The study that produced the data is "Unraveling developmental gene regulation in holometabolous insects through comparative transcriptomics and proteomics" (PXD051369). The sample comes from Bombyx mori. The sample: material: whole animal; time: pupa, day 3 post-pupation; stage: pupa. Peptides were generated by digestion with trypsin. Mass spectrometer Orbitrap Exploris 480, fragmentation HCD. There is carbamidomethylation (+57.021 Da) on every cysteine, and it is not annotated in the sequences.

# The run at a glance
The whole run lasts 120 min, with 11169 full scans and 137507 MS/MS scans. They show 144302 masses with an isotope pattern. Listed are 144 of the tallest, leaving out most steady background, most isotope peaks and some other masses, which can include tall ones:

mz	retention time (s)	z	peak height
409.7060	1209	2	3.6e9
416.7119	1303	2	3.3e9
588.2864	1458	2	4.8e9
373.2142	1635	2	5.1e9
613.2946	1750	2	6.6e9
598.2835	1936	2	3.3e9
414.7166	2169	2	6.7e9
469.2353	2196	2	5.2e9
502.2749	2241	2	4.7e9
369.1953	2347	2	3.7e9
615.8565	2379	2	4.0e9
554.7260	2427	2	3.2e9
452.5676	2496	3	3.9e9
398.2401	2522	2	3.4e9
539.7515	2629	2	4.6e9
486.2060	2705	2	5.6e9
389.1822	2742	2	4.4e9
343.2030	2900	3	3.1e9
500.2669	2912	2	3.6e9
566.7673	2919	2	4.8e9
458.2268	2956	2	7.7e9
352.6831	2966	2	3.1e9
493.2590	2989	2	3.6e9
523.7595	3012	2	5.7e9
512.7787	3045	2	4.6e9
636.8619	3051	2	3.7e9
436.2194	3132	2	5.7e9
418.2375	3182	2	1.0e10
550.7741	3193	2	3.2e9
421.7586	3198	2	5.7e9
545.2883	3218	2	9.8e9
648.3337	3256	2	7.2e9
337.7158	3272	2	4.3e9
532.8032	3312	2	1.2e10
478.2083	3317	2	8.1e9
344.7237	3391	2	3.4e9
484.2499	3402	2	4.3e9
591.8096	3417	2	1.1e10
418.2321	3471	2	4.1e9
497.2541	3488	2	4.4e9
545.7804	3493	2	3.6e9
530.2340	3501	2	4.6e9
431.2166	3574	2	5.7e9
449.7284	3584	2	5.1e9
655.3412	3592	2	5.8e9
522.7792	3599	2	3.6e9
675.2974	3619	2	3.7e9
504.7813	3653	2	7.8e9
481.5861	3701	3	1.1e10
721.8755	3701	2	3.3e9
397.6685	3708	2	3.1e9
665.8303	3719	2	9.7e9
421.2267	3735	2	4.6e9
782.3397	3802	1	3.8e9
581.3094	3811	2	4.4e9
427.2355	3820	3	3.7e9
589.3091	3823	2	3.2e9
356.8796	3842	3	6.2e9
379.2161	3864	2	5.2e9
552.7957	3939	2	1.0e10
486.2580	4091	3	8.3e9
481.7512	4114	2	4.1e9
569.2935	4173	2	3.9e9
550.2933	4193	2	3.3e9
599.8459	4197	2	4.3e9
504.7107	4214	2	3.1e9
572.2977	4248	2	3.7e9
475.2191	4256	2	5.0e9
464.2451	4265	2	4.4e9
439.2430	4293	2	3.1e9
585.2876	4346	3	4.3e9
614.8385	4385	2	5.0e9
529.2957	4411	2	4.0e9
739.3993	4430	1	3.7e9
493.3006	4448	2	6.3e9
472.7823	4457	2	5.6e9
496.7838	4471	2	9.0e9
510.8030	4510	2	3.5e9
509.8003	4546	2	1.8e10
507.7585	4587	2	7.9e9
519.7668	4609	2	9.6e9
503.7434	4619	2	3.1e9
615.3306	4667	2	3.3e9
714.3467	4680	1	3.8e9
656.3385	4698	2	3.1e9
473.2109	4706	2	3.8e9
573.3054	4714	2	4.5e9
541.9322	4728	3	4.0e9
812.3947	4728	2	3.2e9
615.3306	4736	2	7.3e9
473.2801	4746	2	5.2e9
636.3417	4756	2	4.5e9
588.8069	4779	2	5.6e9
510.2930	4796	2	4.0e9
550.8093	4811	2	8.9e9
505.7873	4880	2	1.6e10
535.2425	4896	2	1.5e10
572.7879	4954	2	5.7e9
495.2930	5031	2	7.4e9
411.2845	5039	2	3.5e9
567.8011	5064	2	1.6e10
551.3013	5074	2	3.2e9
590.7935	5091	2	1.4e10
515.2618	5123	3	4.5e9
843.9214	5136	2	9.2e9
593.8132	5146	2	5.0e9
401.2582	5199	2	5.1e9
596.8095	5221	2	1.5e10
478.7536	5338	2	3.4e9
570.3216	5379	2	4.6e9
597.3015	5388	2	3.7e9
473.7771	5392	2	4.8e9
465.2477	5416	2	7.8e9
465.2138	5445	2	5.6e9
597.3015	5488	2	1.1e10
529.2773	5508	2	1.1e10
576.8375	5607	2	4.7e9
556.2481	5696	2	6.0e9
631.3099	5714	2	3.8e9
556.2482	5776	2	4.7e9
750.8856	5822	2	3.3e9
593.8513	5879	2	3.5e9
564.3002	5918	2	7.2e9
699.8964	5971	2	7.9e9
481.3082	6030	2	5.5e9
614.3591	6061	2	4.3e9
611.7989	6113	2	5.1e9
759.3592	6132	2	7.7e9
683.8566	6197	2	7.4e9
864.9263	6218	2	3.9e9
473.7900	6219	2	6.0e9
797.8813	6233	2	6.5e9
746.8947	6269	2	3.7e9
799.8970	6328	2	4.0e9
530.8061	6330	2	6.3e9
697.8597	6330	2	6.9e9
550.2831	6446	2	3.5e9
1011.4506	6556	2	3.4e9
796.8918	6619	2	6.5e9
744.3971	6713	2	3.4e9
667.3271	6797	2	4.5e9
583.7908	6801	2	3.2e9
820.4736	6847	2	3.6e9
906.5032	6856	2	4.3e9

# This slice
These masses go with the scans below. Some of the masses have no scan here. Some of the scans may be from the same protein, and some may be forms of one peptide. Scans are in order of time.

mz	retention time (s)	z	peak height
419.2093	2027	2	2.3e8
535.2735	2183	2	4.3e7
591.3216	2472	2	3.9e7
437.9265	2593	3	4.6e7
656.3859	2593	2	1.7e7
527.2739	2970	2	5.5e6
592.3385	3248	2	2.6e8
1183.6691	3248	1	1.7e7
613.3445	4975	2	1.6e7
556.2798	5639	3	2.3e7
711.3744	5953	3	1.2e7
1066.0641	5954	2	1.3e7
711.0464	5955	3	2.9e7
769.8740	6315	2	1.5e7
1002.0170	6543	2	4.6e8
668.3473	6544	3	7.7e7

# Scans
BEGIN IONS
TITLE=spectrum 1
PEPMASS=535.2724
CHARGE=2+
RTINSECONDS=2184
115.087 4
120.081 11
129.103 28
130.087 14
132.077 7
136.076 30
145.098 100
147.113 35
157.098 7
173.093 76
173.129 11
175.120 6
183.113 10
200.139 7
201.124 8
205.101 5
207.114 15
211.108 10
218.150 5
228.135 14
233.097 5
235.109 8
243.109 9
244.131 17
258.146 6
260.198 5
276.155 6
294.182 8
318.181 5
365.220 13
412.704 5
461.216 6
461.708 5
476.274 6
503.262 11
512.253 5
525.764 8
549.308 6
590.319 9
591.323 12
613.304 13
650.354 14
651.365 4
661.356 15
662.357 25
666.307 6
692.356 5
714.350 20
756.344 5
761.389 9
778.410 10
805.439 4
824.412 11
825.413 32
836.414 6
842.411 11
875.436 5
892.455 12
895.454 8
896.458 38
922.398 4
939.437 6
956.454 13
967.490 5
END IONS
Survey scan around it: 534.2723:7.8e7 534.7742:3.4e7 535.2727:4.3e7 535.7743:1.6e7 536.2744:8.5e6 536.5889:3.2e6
Fragment assignments: 147.113 [y1], 294.182 [y2], 365.220 [y3], 512.253 [y4], 613.304 [y5], 714.350 [y6], 842.411 [y7], 956.454 [y8], 228.135 [b2], 129.103 [y1-H2O], 130.087 [y1-NH3], 549.308 [y5-CH4SO], 650.354 [y6-CH4SO], 778.410 [y7-CH4SO], 412.704 [y7-H2O 2+], 892.455 [y8-CH4SO], 211.108 [b2-NH3], 200.139 [a2], 120.081 [F immonium]
Rank 1: INQTTM(+15.99)AFK, 0.99
From: Calponin-homology (CH) domain-containing protein (101735683, A0A8R2AJV9)
Likely interfering peptide: TAAYANSIEK (2+, m/z 534.27): 173.093 [b2], 244.131 [b3], 276.155 [y2], 476.274 [y4], 590.319 [y5], 661.356 [y6], 824.412 [y7], 895.454 [y8]

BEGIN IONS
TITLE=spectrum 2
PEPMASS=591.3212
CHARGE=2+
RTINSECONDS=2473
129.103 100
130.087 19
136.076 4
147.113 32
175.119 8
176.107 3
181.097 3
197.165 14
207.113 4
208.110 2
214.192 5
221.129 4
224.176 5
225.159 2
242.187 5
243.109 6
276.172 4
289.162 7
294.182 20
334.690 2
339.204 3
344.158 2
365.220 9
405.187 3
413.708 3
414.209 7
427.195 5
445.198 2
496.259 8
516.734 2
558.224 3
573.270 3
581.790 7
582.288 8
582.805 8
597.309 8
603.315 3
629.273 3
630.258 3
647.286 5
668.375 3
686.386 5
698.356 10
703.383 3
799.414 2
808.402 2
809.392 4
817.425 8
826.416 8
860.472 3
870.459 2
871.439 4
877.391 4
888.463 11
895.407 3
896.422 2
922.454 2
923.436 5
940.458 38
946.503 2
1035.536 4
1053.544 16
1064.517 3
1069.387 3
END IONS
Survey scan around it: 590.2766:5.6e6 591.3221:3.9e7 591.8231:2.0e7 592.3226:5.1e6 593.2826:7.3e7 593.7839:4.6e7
Against scan 1, this peptide measures about 112.10 Da heavier. The peaks in common include scan 1's y1, y2 and y3.
Fragment assignments: 147.113 [y1], 294.182 [y2], 365.220 [y3], 496.259 [y4], 597.309 [y5], 698.356 [y6], 826.416 [y7], 413.708 [y7 2+], 940.458 [y8], 1053.544 [y9], 242.187 [b2], 686.386 [b6], 817.425 [b7], 888.463 [b8], 1035.536 [b9], 129.103 [y1-H2O], 130.087 [y1-NH3], 276.172 [y2-H2O], 808.402 [y7-H2O], 809.392 [y7-NH3], 922.454 [y8-H2O], 923.436 [y8-NH3], 224.176 [b2-H2O], 225.159 [b2-NH3], 339.204 [b3-NH3], 668.375 [b6-H2O], 334.690 [b6-H2O 2+], 799.414 [b7-H2O], 870.459 [b8-H2O], 871.439 [b8-NH3], 214.192 [a2], 860.472 [a8], 582.805 [prec-NH3 2+], 243.109 [int(NQ)], 344.158 [int(NQT)]
Rank 1: KINQTTMAFK, 0.99
From: Calponin-homology (CH) domain-containing protein (101735683, A0A8R2AJV9)

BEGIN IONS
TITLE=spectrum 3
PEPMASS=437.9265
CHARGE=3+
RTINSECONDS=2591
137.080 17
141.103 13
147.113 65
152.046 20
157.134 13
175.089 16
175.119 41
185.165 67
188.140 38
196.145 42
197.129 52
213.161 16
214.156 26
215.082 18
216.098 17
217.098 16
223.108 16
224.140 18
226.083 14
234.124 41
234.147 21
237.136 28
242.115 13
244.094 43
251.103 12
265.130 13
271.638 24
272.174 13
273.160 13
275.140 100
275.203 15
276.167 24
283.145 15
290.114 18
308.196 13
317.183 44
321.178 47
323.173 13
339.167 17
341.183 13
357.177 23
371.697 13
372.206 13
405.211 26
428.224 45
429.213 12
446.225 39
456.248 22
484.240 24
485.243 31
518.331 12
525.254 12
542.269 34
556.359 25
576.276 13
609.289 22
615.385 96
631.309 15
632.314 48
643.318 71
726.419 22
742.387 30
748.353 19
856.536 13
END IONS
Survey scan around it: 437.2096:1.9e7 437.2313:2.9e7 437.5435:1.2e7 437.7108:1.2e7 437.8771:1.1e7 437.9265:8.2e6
Fragment assignments: 147.113 [y1], 518.331 [y5], 615.385 [y6], 308.196 [y6 2+], 856.536 [y8], 213.161 [b2], 456.248 [b4], 726.419 [y7-NH3], 185.165 [a2]
Rank 1: LVNELQPGSVKK, 0.90
From: Calponin-homology (CH) domain-containing protein (101735683, A0A8R2AJV9)

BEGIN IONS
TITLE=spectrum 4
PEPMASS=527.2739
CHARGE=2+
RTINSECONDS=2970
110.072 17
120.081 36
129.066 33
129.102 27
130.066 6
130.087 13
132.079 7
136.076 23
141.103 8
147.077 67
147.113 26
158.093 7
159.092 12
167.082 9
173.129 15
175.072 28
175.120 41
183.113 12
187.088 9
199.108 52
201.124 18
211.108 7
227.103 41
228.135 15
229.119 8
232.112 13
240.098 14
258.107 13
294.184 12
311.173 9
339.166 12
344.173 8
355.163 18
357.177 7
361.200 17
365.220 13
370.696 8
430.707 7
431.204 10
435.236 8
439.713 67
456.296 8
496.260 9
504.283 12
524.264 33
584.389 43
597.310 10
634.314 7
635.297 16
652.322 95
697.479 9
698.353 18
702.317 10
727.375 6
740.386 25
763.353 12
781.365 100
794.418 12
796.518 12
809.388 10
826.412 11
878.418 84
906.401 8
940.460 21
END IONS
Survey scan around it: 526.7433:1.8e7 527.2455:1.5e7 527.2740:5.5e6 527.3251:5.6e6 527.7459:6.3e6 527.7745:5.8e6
Compared with scan 1, the neutral mass is about 16.00 Da lighter. Shared peaks include that scan's b2, y1, y2 and y3. Moved by the same mass: that scan's y4 to 496.260, y5 to 597.310, y6 to 698.353, y7 to 826.412, y8 to 940.460.
Fragment assignments: 147.113 [y1], 294.184 [y2], 365.220 [y3], 496.260 [y4], 597.310 [y5], 698.353 [y6], 826.412 [y7], 940.460 [y8], 228.135 [b2], 129.102 [y1-H2O], 130.087 [y1-NH3], 809.388 [y7-NH3], 211.108 [b2-NH3], 339.166 [b3-NH3], 120.081 [F immonium]
Rank 1: INQTTMAFK, 0.99
From: Calponin-homology (CH) domain-containing protein (101735683, A0A8R2AJV9)
Likely interfering peptide: SSPEQYWR (2+, m/z 526.74): 175.072 [b2], 175.120 [y1], 361.200 [y2], 524.264 [y3], 652.322 [y4], 781.365 [y5], 878.418 [y6]

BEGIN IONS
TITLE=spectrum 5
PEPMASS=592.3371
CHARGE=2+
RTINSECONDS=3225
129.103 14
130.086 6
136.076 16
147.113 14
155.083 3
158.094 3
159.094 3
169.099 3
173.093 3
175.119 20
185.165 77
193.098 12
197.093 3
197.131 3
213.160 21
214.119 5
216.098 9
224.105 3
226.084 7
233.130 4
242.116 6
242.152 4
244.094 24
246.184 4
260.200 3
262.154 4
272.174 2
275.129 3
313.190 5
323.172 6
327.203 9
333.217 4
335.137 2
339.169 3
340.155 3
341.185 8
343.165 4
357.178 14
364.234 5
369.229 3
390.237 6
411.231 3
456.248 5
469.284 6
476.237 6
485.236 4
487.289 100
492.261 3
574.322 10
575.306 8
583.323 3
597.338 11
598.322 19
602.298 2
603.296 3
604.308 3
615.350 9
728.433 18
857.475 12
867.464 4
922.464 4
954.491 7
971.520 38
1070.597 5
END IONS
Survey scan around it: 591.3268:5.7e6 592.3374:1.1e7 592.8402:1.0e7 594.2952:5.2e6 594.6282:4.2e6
Against scan 3, the neutral mass is about 128.10 Da lighter. The peaks in common include scan 3's b2, b4 and y1. Moved by the same mass: scan 3's y5 to 390.237 (y4 here), y6 to 487.289 (y5 here), y8 to 728.433 (y7 here).
Fragment assignments: 147.113 [y1], 246.184 [y2], 333.217 [y3], 390.237 [y4], 487.289 [y5], 615.350 [y6], 728.433 [y7], 857.475 [y8], 971.520 [y9], 1070.597 [y10], 213.160 [b2], 327.203 [b3], 456.248 [b4], 129.103 [y1-H2O], 130.086 [y1-NH3], 469.284 [y5-H2O], 597.338 [y6-H2O], 598.322 [y6-NH3], 954.491 [y9-NH3], 185.165 [a2], 155.083 [int(PG)], 214.119 [int(VN)], 216.098 [int(NE-CO)], 224.105 [int(PGS-H2O)], 226.084 [int(NE-H2O)], 242.116 [int(PGS)], 242.152 [int(LQ)], 244.094 [int(NE)], 339.169 [int(NEL-H2O)], 341.185 [int(PGSV)], 343.165 [int(VNE)], 357.178 [int(NEL)], 485.236 [int(NELQ)]
Rank 1: LVNELQPGSVK, 0.99
From: Calponin-homology (CH) domain-containing protein (101735683, A0A8R2AJV9)

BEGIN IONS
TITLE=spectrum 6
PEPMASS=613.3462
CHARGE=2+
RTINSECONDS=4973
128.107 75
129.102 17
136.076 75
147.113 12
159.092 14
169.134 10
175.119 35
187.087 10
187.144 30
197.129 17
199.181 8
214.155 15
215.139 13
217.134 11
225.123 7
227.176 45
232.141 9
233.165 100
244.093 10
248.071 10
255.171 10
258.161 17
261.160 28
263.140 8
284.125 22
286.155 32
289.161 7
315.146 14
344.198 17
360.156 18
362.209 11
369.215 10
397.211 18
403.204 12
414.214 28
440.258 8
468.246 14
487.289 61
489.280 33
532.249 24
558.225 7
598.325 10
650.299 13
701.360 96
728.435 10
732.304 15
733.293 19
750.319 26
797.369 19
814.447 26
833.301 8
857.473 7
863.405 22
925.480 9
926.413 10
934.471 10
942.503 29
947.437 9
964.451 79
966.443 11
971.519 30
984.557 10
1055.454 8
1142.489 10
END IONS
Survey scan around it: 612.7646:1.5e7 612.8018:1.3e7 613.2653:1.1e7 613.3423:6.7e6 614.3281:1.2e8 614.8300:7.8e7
Against scan 5, this peptide measures about 42.02 Da heavier. The peaks in common include that scan's y1, y5, y7, y8 and y9. Shifted by that mass: that scan's b2 to 255.171, b3 to 369.215.
Fragment assignments: 147.113 [y1], 487.289 [y5], 728.435 [y7], 857.473 [y8], 971.519 [y9], 255.171 [b2], 369.215 [b3], 129.102 [y1-H2O], 598.325 [y6-NH3], 128.107 [a1], 227.176 [a2]
Rank 1: (+42.01)-LVNELQPGSVK, 0.65
From: Calponin-homology (CH) domain-containing protein (101735683, A0A8R2AJV9), if the peptide is right

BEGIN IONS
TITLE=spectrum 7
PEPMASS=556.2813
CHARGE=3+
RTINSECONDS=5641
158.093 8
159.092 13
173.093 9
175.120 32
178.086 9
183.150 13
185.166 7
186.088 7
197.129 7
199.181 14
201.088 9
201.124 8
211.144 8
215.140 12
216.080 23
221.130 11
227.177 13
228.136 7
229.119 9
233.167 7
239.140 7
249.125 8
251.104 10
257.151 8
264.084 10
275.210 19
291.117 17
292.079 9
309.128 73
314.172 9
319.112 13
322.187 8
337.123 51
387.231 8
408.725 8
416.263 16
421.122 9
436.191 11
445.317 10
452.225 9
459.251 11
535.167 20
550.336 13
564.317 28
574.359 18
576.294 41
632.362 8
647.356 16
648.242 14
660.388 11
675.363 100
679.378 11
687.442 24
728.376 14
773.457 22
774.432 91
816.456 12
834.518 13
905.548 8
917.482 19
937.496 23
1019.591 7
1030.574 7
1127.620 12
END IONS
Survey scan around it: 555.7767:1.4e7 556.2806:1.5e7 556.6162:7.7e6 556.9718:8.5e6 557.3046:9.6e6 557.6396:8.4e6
Fragment assignments: 275.210 [y2], 445.317 [y4], 574.359 [y5], 687.442 [y6], 834.518 [y7], 905.548 [y8], 1019.591 [y9], 292.079 [b2], 421.122 [b3], 535.167 [b4], 679.378 [y12-H2O 2+], 264.084 [a2]
Rank 1: CMENINAFLEAVKK, 0.99
From: Calponin-homology (CH) domain-containing protein (101735683, A0A8R2AJV9)

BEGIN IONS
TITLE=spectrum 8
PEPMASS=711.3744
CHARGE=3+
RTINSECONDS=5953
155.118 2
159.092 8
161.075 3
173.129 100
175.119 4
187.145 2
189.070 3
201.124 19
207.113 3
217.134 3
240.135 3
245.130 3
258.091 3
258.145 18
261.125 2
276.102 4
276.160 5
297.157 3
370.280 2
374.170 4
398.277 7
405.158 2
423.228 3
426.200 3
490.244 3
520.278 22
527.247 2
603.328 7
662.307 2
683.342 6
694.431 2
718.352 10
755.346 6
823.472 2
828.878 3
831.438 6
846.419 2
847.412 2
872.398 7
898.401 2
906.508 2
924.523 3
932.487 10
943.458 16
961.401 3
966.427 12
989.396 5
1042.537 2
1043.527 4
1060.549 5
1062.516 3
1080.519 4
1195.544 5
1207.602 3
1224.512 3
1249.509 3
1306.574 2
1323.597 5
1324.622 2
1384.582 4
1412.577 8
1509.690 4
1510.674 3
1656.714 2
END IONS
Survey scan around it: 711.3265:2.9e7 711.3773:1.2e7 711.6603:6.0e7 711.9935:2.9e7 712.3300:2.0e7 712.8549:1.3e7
Fragment assignments: 175.119 [y1], 490.244 [y3], 603.328 [y4], 718.352 [y5], 831.438 [y6], 932.487 [y7], 1060.549 [y8], 1207.602 [y9], 398.277 [b4], 694.431 [b7], 823.472 [b8], 924.523 [b9], 1042.537 [y8-H2O], 1043.527 [y8-NH3], 906.508 [b9-H2O], 370.280 [a4], 159.092 [W immonium]
Rank 1: KLGVPAQETFQTIDLWER with an M+1 precursor, 0.90
From: Calponin-homology (CH) domain-containing protein (101735683, A0A8R2AJV9)

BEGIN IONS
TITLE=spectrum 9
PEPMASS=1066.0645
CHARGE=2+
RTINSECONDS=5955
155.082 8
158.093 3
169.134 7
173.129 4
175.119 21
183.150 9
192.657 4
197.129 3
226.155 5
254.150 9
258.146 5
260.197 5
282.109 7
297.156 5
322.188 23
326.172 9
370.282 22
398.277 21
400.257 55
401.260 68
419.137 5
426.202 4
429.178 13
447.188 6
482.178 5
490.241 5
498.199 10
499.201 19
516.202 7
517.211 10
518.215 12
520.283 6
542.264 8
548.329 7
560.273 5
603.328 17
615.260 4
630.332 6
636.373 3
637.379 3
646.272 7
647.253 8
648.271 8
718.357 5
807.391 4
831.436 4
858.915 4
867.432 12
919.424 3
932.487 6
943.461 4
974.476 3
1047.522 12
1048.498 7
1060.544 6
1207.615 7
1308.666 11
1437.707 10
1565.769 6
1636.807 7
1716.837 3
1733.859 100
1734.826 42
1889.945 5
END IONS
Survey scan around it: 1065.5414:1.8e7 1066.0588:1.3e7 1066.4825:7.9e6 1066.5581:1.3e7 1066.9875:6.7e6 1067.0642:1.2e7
Fragment assignments: 175.119 [y1], 490.241 [y3], 603.328 [y4], 718.357 [y5], 831.436 [y6], 932.487 [y7], 1060.544 [y8], 1207.615 [y9], 1308.666 [y10], 1437.707 [y11], 1565.769 [y12], 1636.807 [y13], 1733.859 [y14], 867.432 [y14 2+], 1889.945 [y16], 398.277 [b4], 158.093 [y1-NH3], 1716.837 [y14-NH3], 858.915 [y14-NH3 2+], 370.282 [a4], 254.150 [int(GVP)], 297.156 [int(PAQ)], 426.202 [int(PAQE)]
Rank 1: KLGVPAQETFQTIDLWER, 0.99
From: Calponin-homology (CH) domain-containing protein (101735683, A0A8R2AJV9)

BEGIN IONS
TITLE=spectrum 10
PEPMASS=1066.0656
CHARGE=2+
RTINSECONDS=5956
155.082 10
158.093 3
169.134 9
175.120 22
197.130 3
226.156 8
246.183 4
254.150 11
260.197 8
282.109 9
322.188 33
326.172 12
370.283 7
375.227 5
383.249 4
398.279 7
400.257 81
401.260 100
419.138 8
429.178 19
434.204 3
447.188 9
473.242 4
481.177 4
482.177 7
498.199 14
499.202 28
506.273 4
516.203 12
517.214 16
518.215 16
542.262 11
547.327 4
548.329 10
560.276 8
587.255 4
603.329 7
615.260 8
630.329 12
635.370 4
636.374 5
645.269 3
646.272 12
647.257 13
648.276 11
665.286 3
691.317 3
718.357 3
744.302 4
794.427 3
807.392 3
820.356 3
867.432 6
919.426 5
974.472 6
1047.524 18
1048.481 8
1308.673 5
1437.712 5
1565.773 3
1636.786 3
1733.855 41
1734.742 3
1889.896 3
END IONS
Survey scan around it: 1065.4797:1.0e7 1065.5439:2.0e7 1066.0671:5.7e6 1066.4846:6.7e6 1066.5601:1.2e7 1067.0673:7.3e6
Same precursor as scan 9 and at about the same time. The peaks in common include scan 9's y4, y5, y10, y11, y12, y13, y14 and y14 2+.
Fragment assignments: 175.120 [y1], 603.329 [y4], 718.357 [y5], 1308.673 [y10], 1437.712 [y11], 1565.773 [y12], 1636.786 [y13], 1733.855 [y14], 867.432 [y14 2+], 398.279 [b4], 158.093 [y1-NH3], 370.283 [a4]
Rank 1: KLGVPAQETFQTIDLWER, 0.90
From: Calponin-homology (CH) domain-containing protein (101735683, A0A8R2AJV9)

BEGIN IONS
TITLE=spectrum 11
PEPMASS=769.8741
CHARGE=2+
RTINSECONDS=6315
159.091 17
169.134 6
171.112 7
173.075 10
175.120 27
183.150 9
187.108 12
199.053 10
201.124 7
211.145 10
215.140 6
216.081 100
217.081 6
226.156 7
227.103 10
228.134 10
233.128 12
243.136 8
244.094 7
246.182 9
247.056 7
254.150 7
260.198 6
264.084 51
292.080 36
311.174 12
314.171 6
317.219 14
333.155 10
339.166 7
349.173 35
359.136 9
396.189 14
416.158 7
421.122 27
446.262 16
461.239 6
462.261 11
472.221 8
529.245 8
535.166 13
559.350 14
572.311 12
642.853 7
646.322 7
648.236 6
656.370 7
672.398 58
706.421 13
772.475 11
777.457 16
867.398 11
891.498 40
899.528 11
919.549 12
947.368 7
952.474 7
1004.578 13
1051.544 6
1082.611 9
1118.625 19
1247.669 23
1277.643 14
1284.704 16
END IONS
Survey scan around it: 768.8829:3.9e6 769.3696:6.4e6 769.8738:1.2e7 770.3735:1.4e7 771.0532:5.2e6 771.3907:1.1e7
Relative to scan 7, this peptide measures about 128.09 Da lighter. The peaks in common include that scan's b2, b3 and b4. Shifted by that mass: scan 7's y5 to 446.262 (y4 here), y6 to 559.350 (y5 here), y7 to 706.421 (y6 here), y8 to 777.457 (y7 here), y9 to 891.498 (y8 here).
Fragment assignments: 246.182 [y2], 317.219 [y3], 446.262 [y4], 559.350 [y5], 706.421 [y6], 777.457 [y7], 891.498 [y8], 1004.578 [y9], 1118.625 [y10], 1247.669 [y11], 292.080 [b2], 421.122 [b3], 535.166 [b4], 264.084 [a2], 314.171 [int(LEA)], 333.155 [int(NAF)], 461.239 [int(AFLE)]
Rank 1: CMENINAFLEAVK, 0.99
From: Calponin-homology (CH) domain-containing protein (101735683, A0A8R2AJV9)

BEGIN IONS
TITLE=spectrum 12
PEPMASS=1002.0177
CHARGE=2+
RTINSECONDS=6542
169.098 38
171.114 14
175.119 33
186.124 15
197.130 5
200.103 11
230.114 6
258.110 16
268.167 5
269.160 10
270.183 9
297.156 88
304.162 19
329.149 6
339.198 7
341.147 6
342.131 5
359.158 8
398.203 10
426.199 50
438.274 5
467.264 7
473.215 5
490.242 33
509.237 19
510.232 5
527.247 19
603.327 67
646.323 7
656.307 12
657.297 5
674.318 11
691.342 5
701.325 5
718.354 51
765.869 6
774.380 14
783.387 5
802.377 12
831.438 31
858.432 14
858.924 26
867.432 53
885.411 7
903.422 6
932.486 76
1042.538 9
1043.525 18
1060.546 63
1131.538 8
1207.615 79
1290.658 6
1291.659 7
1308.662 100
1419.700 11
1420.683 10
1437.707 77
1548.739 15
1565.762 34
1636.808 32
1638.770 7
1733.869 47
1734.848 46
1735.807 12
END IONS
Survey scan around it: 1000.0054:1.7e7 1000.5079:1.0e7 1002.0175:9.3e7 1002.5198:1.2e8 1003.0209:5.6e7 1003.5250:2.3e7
Compared with scan 9, this peptide measures about 128.09 Da lighter. Shared peaks include that scan's y8, y9, y10, y11, y12, y13, y14 and y14 2+. Moved by the same mass: scan 9's b4 to 270.183 (b3 here).
Fragment assignments: 175.119 [y1], 304.162 [y2], 490.242 [y3], 603.327 [y4], 718.354 [y5], 831.438 [y6], 932.486 [y7], 1060.546 [y8], 1207.615 [y9], 1308.662 [y10], 1437.707 [y11], 1565.762 [y12], 783.387 [y12 2+], 1636.808 [y13], 1733.869 [y14], 867.432 [y14 2+], 171.114 [b2], 270.183 [b3], 438.274 [b5], 473.215 [y3-NH3], 701.325 [y5-NH3], 1042.538 [y8-H2O], 1043.525 [y8-NH3], 1290.658 [y10-H2O], 646.323 [y10-NH3 2+], 1419.700 [y11-H2O], 1420.683 [y11-NH3], 1548.739 [y12-NH3], 774.380 [y12-H2O 2+], 858.432 [y14-H2O 2+], 858.924 [y14-NH3 2+], 169.098 [int(PA)], 197.130 [int(VP)], 200.103 [int(AQ)], 230.114 [int(QT)], 258.110 [int(QE)], 268.167 [int(VPA)], 297.156 [int(PAQ)], 329.149 [int(AQE)], 341.147 [int(QET-H2O)], 359.158 [int(QET)], 426.199 [int(PAQE)], 527.247 [int(PAQET)], 674.318 [int(PAQETF)], 1291.659 [y10-H2O 13C]
Rank 1: LGVPAQETFQTIDLWER, 0.99
From: Calponin-homology (CH) domain-containing protein (101735683, A0A8R2AJV9)

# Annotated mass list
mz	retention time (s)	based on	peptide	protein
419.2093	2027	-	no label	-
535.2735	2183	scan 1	INQTTM(+15.99)AFK	Calponin-homology (CH) domain-containing protein (A0A8R2AJV9)
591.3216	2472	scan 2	KINQTTMAFK	Calponin-homology (CH) domain-containing protein (A0A8R2AJV9)
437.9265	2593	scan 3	LVNELQPGSVKK	Calponin-homology (CH) domain-containing protein (A0A8R2AJV9)
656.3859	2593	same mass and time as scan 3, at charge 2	LVNELQPGSVKK	Calponin-homology (CH) domain-containing protein (A0A8R2AJV9)
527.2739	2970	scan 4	INQTTMAFK	Calponin-homology (CH) domain-containing protein (A0A8R2AJV9)
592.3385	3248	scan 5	LVNELQPGSVK	Calponin-homology (CH) domain-containing protein (A0A8R2AJV9)
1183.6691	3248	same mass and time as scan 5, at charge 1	LVNELQPGSVK	Calponin-homology (CH) domain-containing protein (A0A8R2AJV9)
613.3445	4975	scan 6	(+42.01)-LVNELQPGSVK (uncertain)	Calponin-homology (CH) domain-containing protein (A0A8R2AJV9), if the peptide is right
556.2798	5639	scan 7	CMENINAFLEAVKK	Calponin-homology (CH) domain-containing protein (A0A8R2AJV9)
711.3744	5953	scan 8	KLGVPAQETFQTIDLWER with an M+1 precursor	Calponin-homology (CH) domain-containing protein (A0A8R2AJV9)
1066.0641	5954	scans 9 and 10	KLGVPAQETFQTIDLWER	Calponin-homology (CH) domain-containing protein (A0A8R2AJV9)
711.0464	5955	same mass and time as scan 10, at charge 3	KLGVPAQETFQTIDLWER	Calponin-homology (CH) domain-containing protein (A0A8R2AJV9)
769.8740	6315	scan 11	CMENINAFLEAVK	Calponin-homology (CH) domain-containing protein (A0A8R2AJV9)
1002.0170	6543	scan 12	LGVPAQETFQTIDLWER	Calponin-homology (CH) domain-containing protein (A0A8R2AJV9)
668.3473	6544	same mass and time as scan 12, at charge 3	LGVPAQETFQTIDLWER	Calponin-homology (CH) domain-containing protein (A0A8R2AJV9)

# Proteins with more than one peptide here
- Scans 1, 2, 3, 4, 5, 7, 8, 9, 10, 11 and 12: 8 peptides of Calponin-homology (CH) domain-containing protein (101735683, A0A8R2AJV9). These scans cover residues 65-116 of its 187 residues. Scan 6 may belong here too.